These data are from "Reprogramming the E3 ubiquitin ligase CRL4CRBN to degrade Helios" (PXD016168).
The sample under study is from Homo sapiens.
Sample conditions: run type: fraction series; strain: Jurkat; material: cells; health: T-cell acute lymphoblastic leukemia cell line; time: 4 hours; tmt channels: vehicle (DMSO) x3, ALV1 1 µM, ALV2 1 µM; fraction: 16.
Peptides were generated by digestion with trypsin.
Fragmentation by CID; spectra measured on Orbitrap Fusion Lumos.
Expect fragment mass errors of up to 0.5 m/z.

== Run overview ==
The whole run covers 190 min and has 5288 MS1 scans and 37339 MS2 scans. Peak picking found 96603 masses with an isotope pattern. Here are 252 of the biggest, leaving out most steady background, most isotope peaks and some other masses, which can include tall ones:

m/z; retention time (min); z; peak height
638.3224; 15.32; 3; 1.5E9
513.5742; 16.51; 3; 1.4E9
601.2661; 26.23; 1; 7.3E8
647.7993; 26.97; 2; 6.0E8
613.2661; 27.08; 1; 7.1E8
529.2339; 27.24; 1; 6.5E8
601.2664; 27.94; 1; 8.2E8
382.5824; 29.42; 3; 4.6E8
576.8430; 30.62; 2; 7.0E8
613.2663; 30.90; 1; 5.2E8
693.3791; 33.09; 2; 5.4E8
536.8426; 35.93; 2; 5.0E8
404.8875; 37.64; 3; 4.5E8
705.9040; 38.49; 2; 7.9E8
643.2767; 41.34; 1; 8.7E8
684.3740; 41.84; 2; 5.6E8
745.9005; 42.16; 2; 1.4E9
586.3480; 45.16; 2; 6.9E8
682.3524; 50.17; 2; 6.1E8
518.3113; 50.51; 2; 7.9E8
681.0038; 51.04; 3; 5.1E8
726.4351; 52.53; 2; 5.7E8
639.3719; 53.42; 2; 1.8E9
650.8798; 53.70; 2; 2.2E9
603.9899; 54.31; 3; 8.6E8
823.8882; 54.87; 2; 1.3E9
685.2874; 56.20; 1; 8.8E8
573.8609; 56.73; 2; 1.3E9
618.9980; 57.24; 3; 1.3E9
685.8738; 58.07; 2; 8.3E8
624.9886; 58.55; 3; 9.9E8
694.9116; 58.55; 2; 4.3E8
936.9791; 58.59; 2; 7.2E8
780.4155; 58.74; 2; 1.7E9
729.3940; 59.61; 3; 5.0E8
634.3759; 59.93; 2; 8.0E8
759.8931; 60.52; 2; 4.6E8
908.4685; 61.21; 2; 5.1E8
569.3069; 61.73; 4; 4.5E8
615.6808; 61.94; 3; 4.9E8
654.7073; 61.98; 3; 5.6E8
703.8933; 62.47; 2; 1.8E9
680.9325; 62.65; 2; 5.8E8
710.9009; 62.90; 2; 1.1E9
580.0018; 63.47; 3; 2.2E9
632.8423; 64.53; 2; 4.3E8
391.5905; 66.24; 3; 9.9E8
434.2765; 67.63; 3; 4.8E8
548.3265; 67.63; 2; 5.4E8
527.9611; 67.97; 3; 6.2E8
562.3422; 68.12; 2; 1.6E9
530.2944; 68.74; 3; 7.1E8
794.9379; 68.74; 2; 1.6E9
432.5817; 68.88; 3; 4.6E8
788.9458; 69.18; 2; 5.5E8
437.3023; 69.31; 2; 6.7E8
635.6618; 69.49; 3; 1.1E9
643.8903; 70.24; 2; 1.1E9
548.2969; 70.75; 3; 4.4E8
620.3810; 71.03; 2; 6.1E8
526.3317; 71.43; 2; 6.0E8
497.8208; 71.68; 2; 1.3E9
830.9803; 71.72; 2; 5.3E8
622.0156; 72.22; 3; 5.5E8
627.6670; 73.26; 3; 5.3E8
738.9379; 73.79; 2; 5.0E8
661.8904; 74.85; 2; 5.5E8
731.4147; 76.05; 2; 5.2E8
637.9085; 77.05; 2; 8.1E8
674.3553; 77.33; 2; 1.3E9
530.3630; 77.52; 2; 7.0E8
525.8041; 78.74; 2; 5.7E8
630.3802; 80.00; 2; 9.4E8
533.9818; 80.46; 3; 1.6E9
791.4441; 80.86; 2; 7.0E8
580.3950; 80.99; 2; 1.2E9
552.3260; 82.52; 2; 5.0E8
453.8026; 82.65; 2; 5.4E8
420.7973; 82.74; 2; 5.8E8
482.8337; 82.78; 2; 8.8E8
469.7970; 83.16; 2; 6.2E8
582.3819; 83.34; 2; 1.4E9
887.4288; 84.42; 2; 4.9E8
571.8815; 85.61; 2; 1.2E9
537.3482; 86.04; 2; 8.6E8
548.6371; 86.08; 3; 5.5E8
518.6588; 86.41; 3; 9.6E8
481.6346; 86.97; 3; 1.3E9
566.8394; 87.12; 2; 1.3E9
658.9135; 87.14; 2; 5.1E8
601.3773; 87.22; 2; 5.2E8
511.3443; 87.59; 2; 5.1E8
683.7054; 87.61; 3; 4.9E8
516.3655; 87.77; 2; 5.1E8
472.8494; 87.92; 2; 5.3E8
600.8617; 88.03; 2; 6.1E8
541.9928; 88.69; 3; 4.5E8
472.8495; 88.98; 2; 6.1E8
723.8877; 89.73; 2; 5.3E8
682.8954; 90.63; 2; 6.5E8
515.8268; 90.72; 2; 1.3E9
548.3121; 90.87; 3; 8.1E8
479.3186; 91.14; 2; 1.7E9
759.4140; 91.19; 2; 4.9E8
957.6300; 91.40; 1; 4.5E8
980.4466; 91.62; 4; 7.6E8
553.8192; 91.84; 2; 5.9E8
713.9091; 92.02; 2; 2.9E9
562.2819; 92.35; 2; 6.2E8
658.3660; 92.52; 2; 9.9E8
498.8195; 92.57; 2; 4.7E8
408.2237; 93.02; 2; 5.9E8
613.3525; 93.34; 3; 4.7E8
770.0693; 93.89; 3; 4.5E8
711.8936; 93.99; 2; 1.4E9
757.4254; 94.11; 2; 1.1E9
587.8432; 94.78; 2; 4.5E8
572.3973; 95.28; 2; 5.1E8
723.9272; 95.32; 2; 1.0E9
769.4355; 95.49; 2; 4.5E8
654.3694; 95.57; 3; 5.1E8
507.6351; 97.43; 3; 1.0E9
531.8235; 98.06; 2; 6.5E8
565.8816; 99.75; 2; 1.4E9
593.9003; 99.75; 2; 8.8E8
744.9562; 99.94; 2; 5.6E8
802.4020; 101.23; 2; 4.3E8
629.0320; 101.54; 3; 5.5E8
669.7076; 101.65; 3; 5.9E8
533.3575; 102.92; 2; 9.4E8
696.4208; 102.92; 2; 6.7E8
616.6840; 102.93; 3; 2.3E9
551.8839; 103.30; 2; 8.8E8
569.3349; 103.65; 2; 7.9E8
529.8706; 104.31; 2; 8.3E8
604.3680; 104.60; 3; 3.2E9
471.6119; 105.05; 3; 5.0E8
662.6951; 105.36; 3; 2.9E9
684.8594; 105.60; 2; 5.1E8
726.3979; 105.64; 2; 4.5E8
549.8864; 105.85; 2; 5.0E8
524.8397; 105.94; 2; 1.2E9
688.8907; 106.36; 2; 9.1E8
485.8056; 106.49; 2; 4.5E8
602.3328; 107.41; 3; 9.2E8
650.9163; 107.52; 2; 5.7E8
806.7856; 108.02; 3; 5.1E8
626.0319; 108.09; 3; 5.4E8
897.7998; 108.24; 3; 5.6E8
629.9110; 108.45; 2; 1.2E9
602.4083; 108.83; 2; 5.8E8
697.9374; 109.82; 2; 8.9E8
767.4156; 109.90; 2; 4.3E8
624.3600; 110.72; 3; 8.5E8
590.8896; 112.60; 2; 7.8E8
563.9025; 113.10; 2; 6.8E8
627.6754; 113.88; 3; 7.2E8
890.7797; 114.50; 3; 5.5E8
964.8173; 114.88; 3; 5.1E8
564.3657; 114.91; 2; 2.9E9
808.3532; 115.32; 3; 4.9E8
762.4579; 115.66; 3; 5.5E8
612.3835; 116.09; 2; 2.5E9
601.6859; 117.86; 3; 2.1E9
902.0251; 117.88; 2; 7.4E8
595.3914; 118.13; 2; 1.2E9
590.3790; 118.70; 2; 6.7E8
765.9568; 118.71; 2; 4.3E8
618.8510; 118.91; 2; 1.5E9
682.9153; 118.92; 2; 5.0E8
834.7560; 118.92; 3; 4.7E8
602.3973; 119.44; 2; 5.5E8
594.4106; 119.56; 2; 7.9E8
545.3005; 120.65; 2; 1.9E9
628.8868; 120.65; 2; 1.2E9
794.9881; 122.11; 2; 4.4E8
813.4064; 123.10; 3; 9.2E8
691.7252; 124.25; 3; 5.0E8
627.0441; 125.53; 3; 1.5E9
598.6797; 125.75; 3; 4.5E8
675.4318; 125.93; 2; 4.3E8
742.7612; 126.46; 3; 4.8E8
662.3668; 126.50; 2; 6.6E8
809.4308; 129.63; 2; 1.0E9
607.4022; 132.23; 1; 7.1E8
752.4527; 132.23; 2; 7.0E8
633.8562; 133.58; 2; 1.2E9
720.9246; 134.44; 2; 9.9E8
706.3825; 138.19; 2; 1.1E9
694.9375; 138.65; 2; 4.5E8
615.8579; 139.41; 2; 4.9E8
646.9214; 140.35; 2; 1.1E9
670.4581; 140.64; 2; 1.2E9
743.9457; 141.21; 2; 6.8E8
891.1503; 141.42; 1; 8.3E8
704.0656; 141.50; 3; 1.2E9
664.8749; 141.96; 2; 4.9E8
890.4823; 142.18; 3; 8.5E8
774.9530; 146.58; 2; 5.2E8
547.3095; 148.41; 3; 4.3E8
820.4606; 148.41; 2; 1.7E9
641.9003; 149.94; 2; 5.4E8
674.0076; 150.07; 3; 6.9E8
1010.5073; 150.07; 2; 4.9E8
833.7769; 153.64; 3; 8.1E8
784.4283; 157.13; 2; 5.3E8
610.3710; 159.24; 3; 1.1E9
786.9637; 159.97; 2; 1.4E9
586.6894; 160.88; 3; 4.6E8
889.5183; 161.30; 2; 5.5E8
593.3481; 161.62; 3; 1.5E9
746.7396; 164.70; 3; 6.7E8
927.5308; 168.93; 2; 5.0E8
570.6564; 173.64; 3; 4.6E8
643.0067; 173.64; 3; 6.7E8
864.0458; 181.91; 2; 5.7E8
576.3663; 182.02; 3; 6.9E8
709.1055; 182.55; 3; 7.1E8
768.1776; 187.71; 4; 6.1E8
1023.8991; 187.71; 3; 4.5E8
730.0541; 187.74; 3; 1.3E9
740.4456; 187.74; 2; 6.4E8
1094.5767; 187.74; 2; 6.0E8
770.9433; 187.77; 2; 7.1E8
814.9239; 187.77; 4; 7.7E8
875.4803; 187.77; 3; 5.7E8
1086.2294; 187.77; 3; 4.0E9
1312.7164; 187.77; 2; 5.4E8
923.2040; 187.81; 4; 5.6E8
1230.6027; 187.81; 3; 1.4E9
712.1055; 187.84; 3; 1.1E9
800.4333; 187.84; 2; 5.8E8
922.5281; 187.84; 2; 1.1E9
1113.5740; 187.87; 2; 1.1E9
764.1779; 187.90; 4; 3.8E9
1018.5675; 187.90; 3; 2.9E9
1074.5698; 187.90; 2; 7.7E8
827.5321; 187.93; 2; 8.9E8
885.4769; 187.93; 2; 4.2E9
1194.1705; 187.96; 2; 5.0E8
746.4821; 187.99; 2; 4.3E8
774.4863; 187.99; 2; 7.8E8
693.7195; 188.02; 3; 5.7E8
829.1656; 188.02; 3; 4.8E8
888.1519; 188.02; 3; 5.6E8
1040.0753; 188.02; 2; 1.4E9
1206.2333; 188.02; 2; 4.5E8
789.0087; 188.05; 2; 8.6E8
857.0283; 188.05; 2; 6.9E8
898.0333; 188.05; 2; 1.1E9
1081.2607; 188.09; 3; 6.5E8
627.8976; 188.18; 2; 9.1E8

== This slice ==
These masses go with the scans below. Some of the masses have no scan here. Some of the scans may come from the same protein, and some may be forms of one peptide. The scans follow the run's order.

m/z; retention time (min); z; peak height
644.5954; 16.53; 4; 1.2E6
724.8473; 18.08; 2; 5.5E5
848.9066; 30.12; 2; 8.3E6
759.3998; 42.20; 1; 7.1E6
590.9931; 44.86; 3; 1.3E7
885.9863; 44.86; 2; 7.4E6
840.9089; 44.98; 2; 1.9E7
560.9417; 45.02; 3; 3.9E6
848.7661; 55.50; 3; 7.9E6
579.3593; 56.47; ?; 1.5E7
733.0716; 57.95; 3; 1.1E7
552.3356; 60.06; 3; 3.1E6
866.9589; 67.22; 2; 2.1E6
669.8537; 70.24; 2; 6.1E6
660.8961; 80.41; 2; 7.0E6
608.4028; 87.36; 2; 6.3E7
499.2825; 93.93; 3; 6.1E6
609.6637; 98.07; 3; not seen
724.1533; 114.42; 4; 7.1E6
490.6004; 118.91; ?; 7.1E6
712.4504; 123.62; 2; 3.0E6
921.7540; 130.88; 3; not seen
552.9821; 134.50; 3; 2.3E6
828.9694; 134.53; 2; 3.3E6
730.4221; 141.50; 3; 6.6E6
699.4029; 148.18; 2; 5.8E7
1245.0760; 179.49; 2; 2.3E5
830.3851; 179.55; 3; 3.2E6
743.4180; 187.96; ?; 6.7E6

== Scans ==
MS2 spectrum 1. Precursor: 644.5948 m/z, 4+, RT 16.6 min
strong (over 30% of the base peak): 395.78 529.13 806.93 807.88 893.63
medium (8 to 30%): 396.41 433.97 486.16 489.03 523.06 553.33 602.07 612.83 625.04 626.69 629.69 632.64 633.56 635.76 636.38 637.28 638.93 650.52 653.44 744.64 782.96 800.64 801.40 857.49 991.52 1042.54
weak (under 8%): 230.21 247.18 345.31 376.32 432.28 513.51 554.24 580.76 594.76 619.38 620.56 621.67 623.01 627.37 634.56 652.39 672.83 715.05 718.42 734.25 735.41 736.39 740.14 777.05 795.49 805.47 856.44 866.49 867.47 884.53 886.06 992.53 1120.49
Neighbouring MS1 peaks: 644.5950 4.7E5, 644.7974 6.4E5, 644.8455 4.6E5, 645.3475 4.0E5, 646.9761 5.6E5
Fragment annotation:
* 376.32 = y1
* 395.78 = y3++
* 489.03 = y5++
* 553.33 = y6++
* 602.07 = y7++
* 650.52 = y8++
* 486.16 = y9+++
* 529.13 = y10+++
* 857.49 = y11++
* 886.06 = y12++
* 744.64 = y17+++
* 345.31 = b1
* 432.28 = b2
* 718.42 = b5
* 805.47 = b6
* 991.52 = b8
* 1120.49 = b9
* 638.93 = b10++
* 800.64 = b13++
* 893.63 = b15++
* 992.53 = b8 isotope
Peptide: [TMT6plex]-DSQSASGEERPPEADGK[TMT6plex]K[TMT6plex], 99%

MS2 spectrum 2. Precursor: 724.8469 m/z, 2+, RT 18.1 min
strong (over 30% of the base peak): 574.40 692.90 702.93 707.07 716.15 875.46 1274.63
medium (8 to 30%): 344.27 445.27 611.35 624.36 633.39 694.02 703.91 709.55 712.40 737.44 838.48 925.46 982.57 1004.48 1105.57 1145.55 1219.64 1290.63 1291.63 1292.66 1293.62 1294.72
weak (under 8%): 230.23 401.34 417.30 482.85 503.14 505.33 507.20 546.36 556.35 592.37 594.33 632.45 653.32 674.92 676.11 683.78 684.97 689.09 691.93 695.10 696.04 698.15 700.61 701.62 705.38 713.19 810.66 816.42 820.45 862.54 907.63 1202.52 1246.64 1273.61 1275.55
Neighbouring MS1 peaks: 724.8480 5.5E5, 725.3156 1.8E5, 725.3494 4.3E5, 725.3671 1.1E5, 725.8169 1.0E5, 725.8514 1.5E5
Fragment annotation:
* 611.35 = y5
* 712.40 = y6
* 875.46 = y7
* 1004.48 = y8
* 1105.57 = y9
* 344.27 = b1
* 445.27 = b2
* 574.40 = b3
* 737.44 = b4
* 838.48 = b5
* 925.46 = b6
* 982.57 = b7
* 1145.55 = b8
* 1274.63 = b9
* 507.20 = y4-NH3
* 594.33 = y5-NH3
* 556.35 = b3-H2O
* 820.45 = b5-H2O
* 907.63 = b6-H2O
* 417.30 = a2
* 546.36 = a3
* 709.55 = a4
* 1246.64 = a9
* 716.15 = precursor-H2O++
* 1275.55 = b9 isotope
Peptide: [TMT6plex]-NTEYTSGYER, 99%

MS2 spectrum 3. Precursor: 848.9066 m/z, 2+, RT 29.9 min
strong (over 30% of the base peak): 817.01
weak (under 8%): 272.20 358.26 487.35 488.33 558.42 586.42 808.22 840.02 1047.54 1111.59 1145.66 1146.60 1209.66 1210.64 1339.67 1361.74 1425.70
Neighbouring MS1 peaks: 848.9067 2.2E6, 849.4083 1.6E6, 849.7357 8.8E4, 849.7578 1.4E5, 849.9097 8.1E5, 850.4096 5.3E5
Fragment annotation:
* 272.20 = y2
* 488.33 = y4
* 1111.59 = y9
* 1339.67 = y11
* 358.26 = b1
* 487.35 = b2
* 586.42 = b3
* 1209.66 = b8
* 1425.70 = b10
* 558.42 = a3
Peptide: [TMT6plex]-QEVPM[Oxidation]YTDSEPR, 90%

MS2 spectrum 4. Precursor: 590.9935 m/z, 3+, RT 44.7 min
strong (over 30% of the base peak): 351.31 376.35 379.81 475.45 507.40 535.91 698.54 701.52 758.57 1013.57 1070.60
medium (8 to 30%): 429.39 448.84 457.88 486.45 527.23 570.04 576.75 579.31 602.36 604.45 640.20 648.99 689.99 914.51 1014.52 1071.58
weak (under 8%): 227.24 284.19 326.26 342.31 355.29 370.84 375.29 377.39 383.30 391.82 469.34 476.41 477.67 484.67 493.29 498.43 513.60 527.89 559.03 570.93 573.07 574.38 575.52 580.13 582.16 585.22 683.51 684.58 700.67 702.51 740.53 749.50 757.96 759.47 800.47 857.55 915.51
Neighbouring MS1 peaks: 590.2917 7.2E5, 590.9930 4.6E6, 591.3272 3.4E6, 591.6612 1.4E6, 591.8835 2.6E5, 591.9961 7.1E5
Fragment annotation:
* 376.35 = y1
* 475.45 = y2
* 604.45 = y3
* 701.52 = y4
* 351.31 = y4++
* 758.57 = y5
* 379.81 = y5++
* 857.55 = y6
* 429.39 = y6++
* 486.45 = y7++
* 602.36 = b3
* 800.47 = b5
* 914.51 = b6
* 457.88 = b6++
* 1013.57 = b7
* 507.40 = b7++
* 1070.60 = b8
* 535.91 = b8++
* 648.99 = b10++
* 698.54 = b11++
* 683.51 = y4-H2O
* 684.58 = y4-NH3
* 740.53 = y5-H2O
* 469.34 = b2-H2O
* 448.84 = b6-H2O++
* 498.43 = b7-H2O++
* 574.38 = a3
* 377.39 = y1 isotope
* 476.41 = y2 isotope
* 702.51 = y4 isotope
* 759.47 = y5 isotope
* 915.51 = b6 isotope
* 1014.52 = b7 isotope
* 1071.58 = b8 isotope
Peptide: [TMT6plex]-QEDPTNVGPEVK[TMT6plex], 99%

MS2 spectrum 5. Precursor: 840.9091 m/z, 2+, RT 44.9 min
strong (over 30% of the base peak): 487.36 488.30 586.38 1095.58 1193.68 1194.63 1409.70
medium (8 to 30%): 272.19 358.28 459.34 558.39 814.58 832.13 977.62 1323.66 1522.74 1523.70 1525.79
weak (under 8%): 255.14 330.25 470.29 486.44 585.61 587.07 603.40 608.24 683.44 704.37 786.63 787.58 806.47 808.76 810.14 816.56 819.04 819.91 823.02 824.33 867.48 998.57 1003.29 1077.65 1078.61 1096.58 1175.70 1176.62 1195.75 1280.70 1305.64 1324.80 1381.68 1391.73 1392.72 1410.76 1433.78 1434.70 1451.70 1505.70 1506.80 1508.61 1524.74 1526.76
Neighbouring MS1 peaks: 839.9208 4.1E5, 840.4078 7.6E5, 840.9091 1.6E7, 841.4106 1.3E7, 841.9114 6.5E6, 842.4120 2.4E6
Relative to scan 3, this peptide measures about 16.00 Da lighter. Shared peaks include scan 3's b1, b2, b3 and y2. Shifted by that mass: scan 3's b8 to 1193.68, b10 to 1409.70, y9 to 1095.58, y11 to 1323.66.
Fragment annotation:
* 272.19 = y2
* 603.40 = y5
* 704.37 = y6
* 867.48 = y7
* 998.57 = y8
* 1095.58 = y9
* 1194.63 = y10
* 1323.66 = y11
* 358.28 = b1
* 487.36 = b2
* 586.38 = b3
* 683.44 = b4
* 814.58 = b5
* 977.62 = b6
* 1078.61 = b7
* 1193.68 = b8
* 1280.70 = b9
* 1409.70 = b10
* 1506.80 = b11
* 255.14 = y2-NH3
* 1077.65 = y9-H2O
* 1305.64 = y11-H2O
* 1391.73 = b10-H2O
* 330.25 = a1
* 459.34 = a2
* 558.39 = a3
* 1381.68 = a10
* 832.13 = precursor-H2O++
* 1096.58 = y9 isotope
* 1195.75 = y10 isotope
* 1324.80 = y11 isotope
* 1410.76 = b10 isotope
Peptide: [TMT6plex]-QEVPMYTDSEPR, 99%

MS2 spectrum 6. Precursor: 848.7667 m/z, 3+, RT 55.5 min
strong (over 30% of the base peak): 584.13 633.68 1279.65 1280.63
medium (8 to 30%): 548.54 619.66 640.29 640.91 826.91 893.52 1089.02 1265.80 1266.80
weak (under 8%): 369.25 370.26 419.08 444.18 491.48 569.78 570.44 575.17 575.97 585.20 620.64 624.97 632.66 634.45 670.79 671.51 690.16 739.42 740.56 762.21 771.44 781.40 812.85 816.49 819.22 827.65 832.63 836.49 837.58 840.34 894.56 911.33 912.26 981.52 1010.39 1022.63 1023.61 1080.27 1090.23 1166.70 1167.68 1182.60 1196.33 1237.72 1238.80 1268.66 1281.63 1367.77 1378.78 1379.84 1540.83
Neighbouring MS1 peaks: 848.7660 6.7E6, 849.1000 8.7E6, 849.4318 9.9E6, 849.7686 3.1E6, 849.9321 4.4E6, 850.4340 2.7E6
Fragment annotation:
* 369.25 = y3
* 739.42 = y7
* 836.49 = y8
* 893.52 = y9
* 1182.60 = y11
* 1279.65 = y12
* 640.29 = y12++
* 690.16 = y13++
* 981.52 = b8
* 491.48 = b8++
* 548.54 = b9++
* 1166.70 = b10
* 584.13 = b10++
* 1265.80 = b11
* 633.68 = b11++
* 762.21 = b13++
* 826.91 = b14++
* 1089.02 = b20++
* 370.26 = y3 isotope
* 837.58 = y8 isotope
Peptide: [TMT6plex]-RPGGSSPLNAVPC[Carbamidomethyl]EGPPGSEPPR, 99%

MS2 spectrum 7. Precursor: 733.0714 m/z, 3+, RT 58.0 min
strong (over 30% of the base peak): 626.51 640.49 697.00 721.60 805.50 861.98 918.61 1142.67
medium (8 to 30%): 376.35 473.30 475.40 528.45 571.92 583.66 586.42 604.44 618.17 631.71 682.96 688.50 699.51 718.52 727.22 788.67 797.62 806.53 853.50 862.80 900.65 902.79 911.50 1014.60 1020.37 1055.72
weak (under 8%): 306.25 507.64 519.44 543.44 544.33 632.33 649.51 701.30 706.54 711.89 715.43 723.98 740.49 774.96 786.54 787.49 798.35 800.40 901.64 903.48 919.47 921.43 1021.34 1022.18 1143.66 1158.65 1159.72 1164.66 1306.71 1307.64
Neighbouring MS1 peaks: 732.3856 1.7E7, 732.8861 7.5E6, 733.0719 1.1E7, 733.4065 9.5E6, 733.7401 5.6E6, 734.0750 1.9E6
Fragment annotation:
* 376.35 = y1
* 475.40 = y2
* 604.44 = y3
* 718.52 = y4
* 805.50 = y5
* 918.61 = y6
* 1055.72 = y7
* 528.45 = y7++
* 649.51 = y9++
* 706.54 = y10++
* 473.30 = b2
* 586.42 = b3
* 699.51 = b4
* 786.54 = b5
* 900.65 = b6
* 1014.60 = b7
* 1142.67 = b8
* 571.92 = b8++
* 640.49 = b9++
* 697.00 = b10++
* 740.49 = b11++
* 861.98 = b13++
* 911.50 = b14++
* 787.49 = y5-H2O
* 519.44 = y7-H2O++
* 788.67 = b12-H2O++
* 797.62 = b12++ or y12-H2O++
* 727.22 = precursor-H2O+++
* 919.47 = y6 isotope
* 1143.66 = b8 isotope
Peptide: [TMT6plex]-NELLSNNQHLSNEVK[TMT6plex], 99%

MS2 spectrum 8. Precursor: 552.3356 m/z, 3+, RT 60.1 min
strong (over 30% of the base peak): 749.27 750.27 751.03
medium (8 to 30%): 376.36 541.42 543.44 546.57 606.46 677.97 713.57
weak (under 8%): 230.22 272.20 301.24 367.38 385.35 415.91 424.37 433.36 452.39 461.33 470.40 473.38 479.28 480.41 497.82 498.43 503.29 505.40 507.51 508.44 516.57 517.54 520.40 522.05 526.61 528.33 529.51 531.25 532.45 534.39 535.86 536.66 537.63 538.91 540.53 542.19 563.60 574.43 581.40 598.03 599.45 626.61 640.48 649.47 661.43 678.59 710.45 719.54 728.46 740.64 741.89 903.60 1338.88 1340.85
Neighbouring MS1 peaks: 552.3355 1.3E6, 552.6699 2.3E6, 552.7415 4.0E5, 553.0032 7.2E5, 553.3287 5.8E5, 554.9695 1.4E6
Fragment annotation:
* 376.36 = y1
* 424.37 = y3++
* 497.82 = y4++
* 541.42 = y5++
* 598.03 = y6++
* 677.97 = y7++
* 301.24 = b1
* 461.33 = b2
* 574.43 = b3
* 661.43 = b4
* 640.48 = b7++
* 546.57 = precursor-H2O+++
Peptide: [TMT6plex]-AC[Carbamidomethyl]ISFNK[TMT6plex]K[TMT6plex], 90%

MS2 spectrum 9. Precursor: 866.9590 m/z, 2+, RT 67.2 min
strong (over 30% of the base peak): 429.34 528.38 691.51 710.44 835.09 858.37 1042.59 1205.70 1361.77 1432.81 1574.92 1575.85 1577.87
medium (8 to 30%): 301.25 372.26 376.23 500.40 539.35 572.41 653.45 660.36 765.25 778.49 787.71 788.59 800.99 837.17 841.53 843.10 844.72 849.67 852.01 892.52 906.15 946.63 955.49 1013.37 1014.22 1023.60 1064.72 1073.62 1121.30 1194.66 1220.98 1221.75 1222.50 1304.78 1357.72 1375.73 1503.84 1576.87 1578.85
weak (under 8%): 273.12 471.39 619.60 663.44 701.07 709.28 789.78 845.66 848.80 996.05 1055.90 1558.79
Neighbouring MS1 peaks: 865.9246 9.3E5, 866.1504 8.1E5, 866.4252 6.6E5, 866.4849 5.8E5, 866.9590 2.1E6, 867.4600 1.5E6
Fragment annotation:
* 376.23 = y1
* 539.35 = y2
* 653.45 = y3
* 710.44 = y4
* 841.53 = y5
* 955.49 = y6
* 1042.59 = y7
* 1205.70 = y8
* 1304.78 = y9
* 1361.77 = y10
* 1432.81 = y11
* 301.25 = b1
* 372.26 = b2
* 429.34 = b3
* 528.38 = b4
* 691.51 = b5
* 778.49 = b6
* 892.52 = b7
* 1023.60 = b8
* 1194.66 = b10
* 1357.72 = b11
* 500.40 = a4
* 663.44 = a5
* 858.37 = precursor-H2O++
Peptide: [TMT6plex]-AAGVYSNMGNYK[TMT6plex], 99%

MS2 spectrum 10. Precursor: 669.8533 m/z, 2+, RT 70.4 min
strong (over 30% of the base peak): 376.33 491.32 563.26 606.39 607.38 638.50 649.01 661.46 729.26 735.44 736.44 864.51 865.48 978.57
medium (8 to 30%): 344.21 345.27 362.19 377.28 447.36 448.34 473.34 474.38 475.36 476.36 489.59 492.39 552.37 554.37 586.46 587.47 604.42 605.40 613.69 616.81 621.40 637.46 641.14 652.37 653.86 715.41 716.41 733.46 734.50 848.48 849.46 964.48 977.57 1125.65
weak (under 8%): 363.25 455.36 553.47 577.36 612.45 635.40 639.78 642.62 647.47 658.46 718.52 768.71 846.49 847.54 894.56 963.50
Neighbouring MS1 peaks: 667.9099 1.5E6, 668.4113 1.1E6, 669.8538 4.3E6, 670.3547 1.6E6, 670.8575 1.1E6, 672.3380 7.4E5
Fragment annotation:
* 376.33 = y1
* 491.32 = y2
* 606.39 = y3
* 735.44 = y4
* 864.51 = y5
* 977.57 = y6
* 489.59 = y6++
* 563.26 = y7++
* 362.19 = b3
* 475.36 = b4
* 604.42 = b5
* 733.46 = b6
* 848.48 = b7
* 963.50 = b8
* 473.34 = y2-H2O
* 718.52 = y4-NH3
* 846.49 = y5-H2O
* 344.21 = b3-H2O
* 586.46 = b5-H2O
* 715.41 = b6-H2O
* 447.36 = a4
* 377.28 = y1 isotope
Peptide: LTFLEEDDK[TMT6plex], 99%

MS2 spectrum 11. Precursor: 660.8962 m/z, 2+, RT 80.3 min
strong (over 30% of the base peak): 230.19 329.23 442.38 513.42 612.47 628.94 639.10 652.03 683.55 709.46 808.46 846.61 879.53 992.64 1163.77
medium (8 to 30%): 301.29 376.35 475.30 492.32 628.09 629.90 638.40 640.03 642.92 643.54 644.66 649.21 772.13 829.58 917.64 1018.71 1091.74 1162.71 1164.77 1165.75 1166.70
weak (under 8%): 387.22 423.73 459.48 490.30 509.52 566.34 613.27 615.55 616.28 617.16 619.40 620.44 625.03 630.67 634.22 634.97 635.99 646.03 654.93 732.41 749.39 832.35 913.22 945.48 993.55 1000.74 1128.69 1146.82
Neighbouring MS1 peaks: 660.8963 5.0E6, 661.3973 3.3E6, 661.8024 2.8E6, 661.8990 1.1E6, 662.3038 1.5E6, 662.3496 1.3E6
Fragment annotation:
* 475.30 = y4
* 638.40 = y5
* 709.46 = y6
* 808.46 = y7
* 879.53 = y8
* 992.64 = y9
* 329.23 = b1
* 442.38 = b2
* 513.42 = b3
* 612.47 = b4
* 683.55 = b5
* 846.61 = b6
* 917.64 = b7
* 1018.71 = b8
* 1146.82 = b9
* 387.22 = y3-NH3
* 620.44 = y5-H2O
* 1000.74 = b8-H2O
* 1128.69 = b9-H2O
* 301.29 = a1
* 652.03 = precursor-H2O++
* 613.27 = b4 isotope
* 993.55 = y9 isotope
Peptide: [TMT6plex]-VLAVAYATQR, 99%

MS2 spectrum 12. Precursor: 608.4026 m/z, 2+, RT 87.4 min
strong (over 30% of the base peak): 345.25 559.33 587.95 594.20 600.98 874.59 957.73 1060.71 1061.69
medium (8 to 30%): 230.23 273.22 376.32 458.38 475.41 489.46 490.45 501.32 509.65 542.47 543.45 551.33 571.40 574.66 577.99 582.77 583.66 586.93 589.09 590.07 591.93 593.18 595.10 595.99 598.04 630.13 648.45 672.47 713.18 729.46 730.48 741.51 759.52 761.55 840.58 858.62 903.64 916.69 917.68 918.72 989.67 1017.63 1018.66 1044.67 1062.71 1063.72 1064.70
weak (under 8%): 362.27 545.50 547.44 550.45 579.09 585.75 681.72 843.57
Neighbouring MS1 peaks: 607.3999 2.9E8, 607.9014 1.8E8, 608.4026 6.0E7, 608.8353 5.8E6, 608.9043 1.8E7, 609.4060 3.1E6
Fragment annotation: nothing assigned
Peptide: unknown

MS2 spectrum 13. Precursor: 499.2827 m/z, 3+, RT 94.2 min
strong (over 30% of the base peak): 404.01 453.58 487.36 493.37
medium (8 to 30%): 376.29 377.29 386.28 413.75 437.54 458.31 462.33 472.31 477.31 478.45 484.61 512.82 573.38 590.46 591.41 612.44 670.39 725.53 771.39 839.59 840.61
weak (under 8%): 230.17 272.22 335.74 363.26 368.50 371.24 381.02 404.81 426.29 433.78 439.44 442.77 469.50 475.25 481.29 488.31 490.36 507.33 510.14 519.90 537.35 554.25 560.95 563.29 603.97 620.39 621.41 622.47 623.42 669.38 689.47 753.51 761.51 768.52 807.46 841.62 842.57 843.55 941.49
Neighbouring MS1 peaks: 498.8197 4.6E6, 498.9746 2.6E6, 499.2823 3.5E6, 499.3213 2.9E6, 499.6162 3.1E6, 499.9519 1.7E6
Fragment annotation:
* 272.22 = y2
* 371.24 = y3
* 472.31 = y4
* 573.38 = y5
* 670.39 = y6
* 335.74 = y6++
* 771.39 = y7
* 386.28 = y7++
* 442.77 = y8++
* 941.49 = y9
* 519.90 = y10++
* 458.31 = b2
* 612.44 = b4
* 725.53 = b5
* 413.75 = b6++
* 512.82 = b8++
* 563.29 = b9++
* 537.35 = b3-H2O
* 453.58 = b7-H2O++
* 462.33 = b7++ or y9-H2O++
* 493.37 = precursor-H2O+++
Peptide: [TMT6plex]-DIPGLTD[Dehydrated]TTVPR, 85%

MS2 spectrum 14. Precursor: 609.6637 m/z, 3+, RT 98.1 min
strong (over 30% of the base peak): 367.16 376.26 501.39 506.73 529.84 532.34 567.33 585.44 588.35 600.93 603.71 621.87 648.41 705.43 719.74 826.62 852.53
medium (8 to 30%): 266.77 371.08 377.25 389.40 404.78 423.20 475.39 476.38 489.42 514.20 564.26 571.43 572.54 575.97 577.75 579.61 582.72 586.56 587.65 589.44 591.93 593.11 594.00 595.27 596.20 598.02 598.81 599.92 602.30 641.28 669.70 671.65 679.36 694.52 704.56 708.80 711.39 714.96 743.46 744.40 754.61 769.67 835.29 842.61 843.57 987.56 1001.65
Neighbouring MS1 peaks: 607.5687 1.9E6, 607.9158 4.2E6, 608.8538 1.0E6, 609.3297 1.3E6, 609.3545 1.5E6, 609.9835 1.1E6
Fragment annotation:
* 532.34 = y4
* 679.36 = y5
* 1001.65 = y8
* 501.39 = y8++
* 529.84 = y9++
* 621.87 = y11++
* 585.44 = b4
* 769.67 = b6
* 826.62 = b7
* 648.41 = b11++
* 603.71 = precursor-H2O+++
* 586.56 = b4 isotope
Peptide: [TMT6plex]-GGLQPSGPPQFPPYR, 90%

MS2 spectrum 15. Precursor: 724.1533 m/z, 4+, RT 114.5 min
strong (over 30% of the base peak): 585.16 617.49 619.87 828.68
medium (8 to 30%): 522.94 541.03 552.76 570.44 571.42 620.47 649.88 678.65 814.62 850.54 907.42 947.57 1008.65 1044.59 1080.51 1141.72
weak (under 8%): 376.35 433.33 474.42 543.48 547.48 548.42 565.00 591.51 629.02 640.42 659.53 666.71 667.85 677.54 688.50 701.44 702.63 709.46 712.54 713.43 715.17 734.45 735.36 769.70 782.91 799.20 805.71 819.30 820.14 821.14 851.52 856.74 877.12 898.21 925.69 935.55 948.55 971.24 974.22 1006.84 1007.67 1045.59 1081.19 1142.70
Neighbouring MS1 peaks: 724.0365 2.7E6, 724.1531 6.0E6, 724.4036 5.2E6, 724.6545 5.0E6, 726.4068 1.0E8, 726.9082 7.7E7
Fragment annotation:
* 850.54 = y8
* 947.57 = y9
* 1044.59 = y10
* 522.94 = y10++
* 1141.72 = y11
* 619.87 = y12++
* 570.44 = b3
* 828.68 = b13++
* 552.76 = b13+++
* 877.12 = b14++
* 585.16 = b14+++
* 617.49 = b15+++
* 974.22 = b16++
* 649.88 = b16+++
* 907.42 = y18++ or b24+++
* 851.52 = y8 isotope
* 948.55 = y9 isotope
* 1045.59 = y10 isotope
* 1142.70 = y11 isotope
Peptide: [TMT6plex]-SRPPEERPPGLPLPPPPPSSSAVFR, 90%

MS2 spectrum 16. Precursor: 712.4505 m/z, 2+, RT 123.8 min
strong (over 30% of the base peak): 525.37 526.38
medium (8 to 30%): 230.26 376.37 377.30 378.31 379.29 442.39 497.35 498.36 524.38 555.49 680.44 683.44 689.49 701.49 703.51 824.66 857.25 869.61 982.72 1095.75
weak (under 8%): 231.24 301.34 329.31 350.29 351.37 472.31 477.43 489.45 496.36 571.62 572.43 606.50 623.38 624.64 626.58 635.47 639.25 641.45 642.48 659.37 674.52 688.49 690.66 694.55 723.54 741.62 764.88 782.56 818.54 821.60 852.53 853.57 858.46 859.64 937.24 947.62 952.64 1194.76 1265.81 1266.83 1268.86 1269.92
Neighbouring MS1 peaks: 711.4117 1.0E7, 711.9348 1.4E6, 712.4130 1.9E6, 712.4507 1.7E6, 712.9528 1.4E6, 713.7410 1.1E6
Fragment annotation:
* 376.37 = y1
* 626.58 = y3
* 683.44 = y4
* 782.56 = y5
* 869.61 = y6
* 982.72 = y7
* 1095.75 = y8
* 329.31 = b1
* 442.39 = b2
* 555.49 = b3
* 642.48 = b4
* 741.62 = b5
* 852.53 = y6-NH3
* 624.64 = b4-H2O
* 723.54 = b5-H2O
* 301.34 = a1
* 703.51 = precursor-H2O++
Peptide: [TMT6plex]-VLISVGSYK[TMT6plex], 99%

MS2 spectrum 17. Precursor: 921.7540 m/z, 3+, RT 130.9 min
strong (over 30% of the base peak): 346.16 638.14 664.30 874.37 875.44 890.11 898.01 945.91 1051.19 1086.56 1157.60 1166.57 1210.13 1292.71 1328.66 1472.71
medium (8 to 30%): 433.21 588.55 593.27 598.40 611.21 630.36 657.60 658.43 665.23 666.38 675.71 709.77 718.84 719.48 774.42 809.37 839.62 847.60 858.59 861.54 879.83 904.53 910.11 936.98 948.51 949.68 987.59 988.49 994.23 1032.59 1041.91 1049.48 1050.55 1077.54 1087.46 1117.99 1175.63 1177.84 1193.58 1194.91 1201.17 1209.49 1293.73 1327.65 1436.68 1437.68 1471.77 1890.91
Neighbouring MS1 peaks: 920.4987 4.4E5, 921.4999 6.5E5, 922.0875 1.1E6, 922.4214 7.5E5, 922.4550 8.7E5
Fragment annotation:
* 346.16 = y3
* 433.21 = y4
* 593.27 = y5
* 664.30 = y6
* 874.37 = y8
* 987.59 = y9
* 1327.65 = y12
* 1471.77 = y14
* 630.36 = b4
* 774.42 = b6
* 861.54 = b7
* 948.51 = b8
* 1049.48 = b9
* 1193.58 = b11
* 1292.71 = b12
* 675.71 = b13++
* 1436.68 = b14
* 718.84 = b14++
* 945.91 = b18++
* 994.23 = b19++
* 1050.55 = b20++
* 1175.63 = b11-H2O
* 665.23 = y6 isotope
* 875.44 = y8 isotope
* 1293.73 = b12 isotope
* 1437.68 = b14 isotope
Peptide: [TMT6plex]-DLGDGSSSTGSVGSPDQLPLAC[Carbamidomethyl]SPDD, 99%

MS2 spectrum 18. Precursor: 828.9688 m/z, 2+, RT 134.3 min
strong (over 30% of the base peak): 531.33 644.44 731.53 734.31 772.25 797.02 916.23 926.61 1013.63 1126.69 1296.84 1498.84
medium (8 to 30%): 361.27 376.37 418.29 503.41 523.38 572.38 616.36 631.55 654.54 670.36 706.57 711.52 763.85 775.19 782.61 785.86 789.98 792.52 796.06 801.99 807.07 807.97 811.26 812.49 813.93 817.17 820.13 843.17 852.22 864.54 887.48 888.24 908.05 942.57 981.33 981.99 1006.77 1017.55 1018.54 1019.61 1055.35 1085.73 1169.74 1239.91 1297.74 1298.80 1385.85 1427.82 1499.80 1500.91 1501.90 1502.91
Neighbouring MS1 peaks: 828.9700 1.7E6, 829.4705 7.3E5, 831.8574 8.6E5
Fragment annotation:
* 572.38 = y6
* 926.61 = y10
* 1013.63 = y11
* 1126.69 = y12
* 1239.91 = y13
* 1296.84 = y14
* 361.27 = b1
* 418.29 = b2
* 531.33 = b3
* 644.44 = b4
* 731.53 = b5
* 1085.73 = b9
* 1298.80 = b12
* 1385.85 = b13
* 812.49 = y9-NH3
* 503.41 = a3
* 820.13 = precursor-H2O++
* 1297.74 = y14 isotope
Peptide: [TMT6plex]-MGLLSPSGIGGVSPR, 99%

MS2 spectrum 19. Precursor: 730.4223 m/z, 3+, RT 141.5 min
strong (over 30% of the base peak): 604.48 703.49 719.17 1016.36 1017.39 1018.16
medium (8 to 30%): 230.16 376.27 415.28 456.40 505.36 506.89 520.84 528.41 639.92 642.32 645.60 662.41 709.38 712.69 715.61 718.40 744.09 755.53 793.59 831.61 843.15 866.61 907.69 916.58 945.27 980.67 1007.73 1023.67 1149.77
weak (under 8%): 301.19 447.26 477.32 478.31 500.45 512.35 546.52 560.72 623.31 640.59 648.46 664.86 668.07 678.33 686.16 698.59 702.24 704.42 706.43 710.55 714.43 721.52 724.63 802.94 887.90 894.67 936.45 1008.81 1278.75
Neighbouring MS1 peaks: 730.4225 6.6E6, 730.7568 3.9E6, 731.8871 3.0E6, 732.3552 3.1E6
Fragment annotation:
* 376.27 = y1
* 505.36 = y2
* 604.48 = y3
* 703.49 = y4
* 866.61 = y5
* 1149.77 = y7
* 1278.75 = y8
* 639.92 = y8++
* 802.94 = y11++
* 831.61 = y12++
* 945.27 = y14++
* 301.19 = b1
* 415.28 = b2
* 528.41 = b3
* 642.32 = b5
* 755.53 = b6
* 456.40 = b7++
* 520.84 = b8++
* 662.41 = b10++
* 744.09 = b11++
* 793.59 = b12++
* 843.15 = b13++
* 907.69 = b14++
* 894.67 = b7-NH3
* 1023.67 = b8-NH3
* 500.45 = a3
* 724.63 = precursor-H2O+++
* 704.42 = y4 isotope
Peptide: [TMT6plex]-ANIGGLREPWYVVEK[TMT6plex], 99%

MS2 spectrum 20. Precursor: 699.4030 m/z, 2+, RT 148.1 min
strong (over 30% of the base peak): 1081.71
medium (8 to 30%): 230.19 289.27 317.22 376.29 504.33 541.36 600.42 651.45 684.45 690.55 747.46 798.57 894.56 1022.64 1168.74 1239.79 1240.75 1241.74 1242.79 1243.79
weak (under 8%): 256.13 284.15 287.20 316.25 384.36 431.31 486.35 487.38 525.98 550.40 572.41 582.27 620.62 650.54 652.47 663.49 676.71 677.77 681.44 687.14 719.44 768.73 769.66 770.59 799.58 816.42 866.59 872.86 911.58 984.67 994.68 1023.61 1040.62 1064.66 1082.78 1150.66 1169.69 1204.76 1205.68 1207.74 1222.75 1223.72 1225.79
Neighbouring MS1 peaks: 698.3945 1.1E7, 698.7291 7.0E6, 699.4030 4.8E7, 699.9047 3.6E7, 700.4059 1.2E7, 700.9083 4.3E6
Fragment annotation:
* 376.29 = y1
* 504.33 = y2
* 651.45 = y3
* 798.57 = y4
* 984.67 = y5
* 1081.71 = y6
* 541.36 = y6++
* 317.22 = b1
* 600.42 = b3
* 747.46 = b4
* 894.56 = b5
* 1022.64 = b6
* 487.38 = y2-NH3
* 289.27 = a1
* 572.41 = a3
* 719.44 = a4
* 866.59 = a5
* 690.55 = precursor-H2O++
* 652.47 = y3 isotope
* 799.58 = y4 isotope
* 1023.61 = b6 isotope
* 1082.78 = y6 isotope
Peptide: [TMT6plex]-SPWFFQK[TMT6plex], 99%

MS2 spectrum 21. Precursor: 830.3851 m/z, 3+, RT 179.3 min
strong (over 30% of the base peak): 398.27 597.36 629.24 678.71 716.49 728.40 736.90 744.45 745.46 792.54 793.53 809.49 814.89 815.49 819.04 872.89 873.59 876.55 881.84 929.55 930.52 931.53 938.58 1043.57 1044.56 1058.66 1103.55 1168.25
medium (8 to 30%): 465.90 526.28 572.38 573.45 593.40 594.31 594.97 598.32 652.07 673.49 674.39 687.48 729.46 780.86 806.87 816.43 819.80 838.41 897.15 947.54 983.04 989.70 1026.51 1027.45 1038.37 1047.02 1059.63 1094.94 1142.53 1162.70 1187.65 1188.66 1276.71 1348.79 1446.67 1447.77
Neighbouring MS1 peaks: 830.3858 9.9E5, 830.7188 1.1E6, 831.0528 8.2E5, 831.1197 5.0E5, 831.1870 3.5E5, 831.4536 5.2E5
Fragment annotation:
* 398.27 = y3
* 526.28 = y4
* 597.36 = y5
* 728.40 = y6
* 815.49 = y7
* 929.55 = y8
* 1043.57 = y9
* 1142.53 = y10
* 652.07 = y11++
* 716.49 = y12++
* 873.59 = y14++
* 572.38 = b3
* 673.49 = b4
* 744.45 = b5
* 930.52 = b6
* 1058.66 = b7
* 1187.65 = b8
* 1446.67 = b10
* 881.84 = b13++
* 1026.51 = y9-NH3
* 573.45 = b3 isotope
* 598.32 = y5 isotope
* 729.46 = y6 isotope
* 745.46 = b5 isotope
* 816.43 = y7 isotope
* 931.53 = b6 isotope
* 1027.45 = y9-NH3 isotope
* 1044.56 = y9 isotope
* 1059.63 = b7 isotope
Peptide: [TMT6plex]-NDITAWQEC[Carbamidomethyl]VNNSMAQLEH, 99%

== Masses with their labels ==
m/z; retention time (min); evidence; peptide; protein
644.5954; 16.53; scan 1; [TMT6plex]-DSQSASGEERPPEADGK[TMT6plex]K[TMT6plex]; PRRC2A
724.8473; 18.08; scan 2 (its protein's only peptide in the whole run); [TMT6plex]-NTEYTSGYER; HACE1 (rests on one peptide)
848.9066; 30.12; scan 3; [TMT6plex]-QEVPM[Oxidation]YTDSEPR; FAM120B
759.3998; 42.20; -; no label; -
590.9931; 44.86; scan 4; [TMT6plex]-QEDPTNVGPEVK[TMT6plex]; FAM120B
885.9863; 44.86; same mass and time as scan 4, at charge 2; [TMT6plex]-QEDPTNVGPEVK[TMT6plex]; FAM120B
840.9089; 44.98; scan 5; [TMT6plex]-QEVPMYTDSEPR; FAM120B
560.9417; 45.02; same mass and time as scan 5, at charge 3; [TMT6plex]-QEVPMYTDSEPR; FAM120B
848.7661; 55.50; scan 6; [TMT6plex]-RPGGSSPLNAVPC[Carbamidomethyl]EGPPGSEPPR; PRRC2A
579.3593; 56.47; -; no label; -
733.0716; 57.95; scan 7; [TMT6plex]-NELLSNNQHLSNEVK[TMT6plex]; CENPE
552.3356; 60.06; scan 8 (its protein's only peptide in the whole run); [TMT6plex]-AC[Carbamidomethyl]ISFNK[TMT6plex]K[TMT6plex]; CTR9 (rests on one peptide)
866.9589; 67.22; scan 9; [TMT6plex]-AAGVYSNMGNYK[TMT6plex]; DPP3
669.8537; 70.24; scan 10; LTFLEEDDK[TMT6plex]; DPP3
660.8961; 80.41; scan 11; [TMT6plex]-VLAVAYATQR; DPP3
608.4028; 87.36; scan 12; no label; -
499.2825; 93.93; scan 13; [TMT6plex]-DIPGLTD[Dehydrated]TTVPR; RPS6
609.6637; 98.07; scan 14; [TMT6plex]-GGLQPSGPPQFPPYR; PRRC2A
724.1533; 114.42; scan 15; [TMT6plex]-SRPPEERPPGLPLPPPPPSSSAVFR; PRRC2A
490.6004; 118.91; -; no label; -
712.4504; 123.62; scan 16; [TMT6plex]-VLISVGSYK[TMT6plex]; SMCR8
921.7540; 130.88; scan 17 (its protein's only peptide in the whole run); [TMT6plex]-DLGDGSSSTGSVGSPDQLPLAC[Carbamidomethyl]SPDD; CCDC85B (rests on one peptide)
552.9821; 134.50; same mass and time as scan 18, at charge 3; [TMT6plex]-MGLLSPSGIGGVSPR; SAMD4B
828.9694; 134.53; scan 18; [TMT6plex]-MGLLSPSGIGGVSPR; SAMD4B
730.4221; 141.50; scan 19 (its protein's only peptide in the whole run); [TMT6plex]-ANIGGLREPWYVVEK[TMT6plex]; TRMU (rests on one peptide)
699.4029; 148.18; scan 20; [TMT6plex]-SPWFFQK[TMT6plex]; FAM120B
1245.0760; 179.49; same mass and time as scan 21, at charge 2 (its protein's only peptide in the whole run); [TMT6plex]-NDITAWQEC[Carbamidomethyl]VNNSMAQLEH; BCAS2 (rests on one peptide)
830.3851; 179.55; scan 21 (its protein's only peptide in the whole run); [TMT6plex]-NDITAWQEC[Carbamidomethyl]VNNSMAQLEH; BCAS2 (rests on one peptide)
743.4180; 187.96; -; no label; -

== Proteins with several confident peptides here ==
- Scans 1, 6, 14 and 15: 4 peptides of Protein PRRC2A (PRRC2A, P48634). These scans cover residues 233-247, 360-377, 1440-1464 and 1686-1708 of its 2157 residues.
- Scans 3, 4, 5 and 20: 3 peptides of Constitutive coactivator of peroxisome proliferator-activated receptor gamma (FAM120B, Q96EK7). These scans cover residues 311-317, 423-434 and 554-565 of its 910 residues.
- Scans 9, 10 and 11: 3 peptides of Dipeptidyl peptidase 3 (DPP3, Q9NY33). These scans cover residues 96-107, 412-421 and 424-432 of its 737 residues.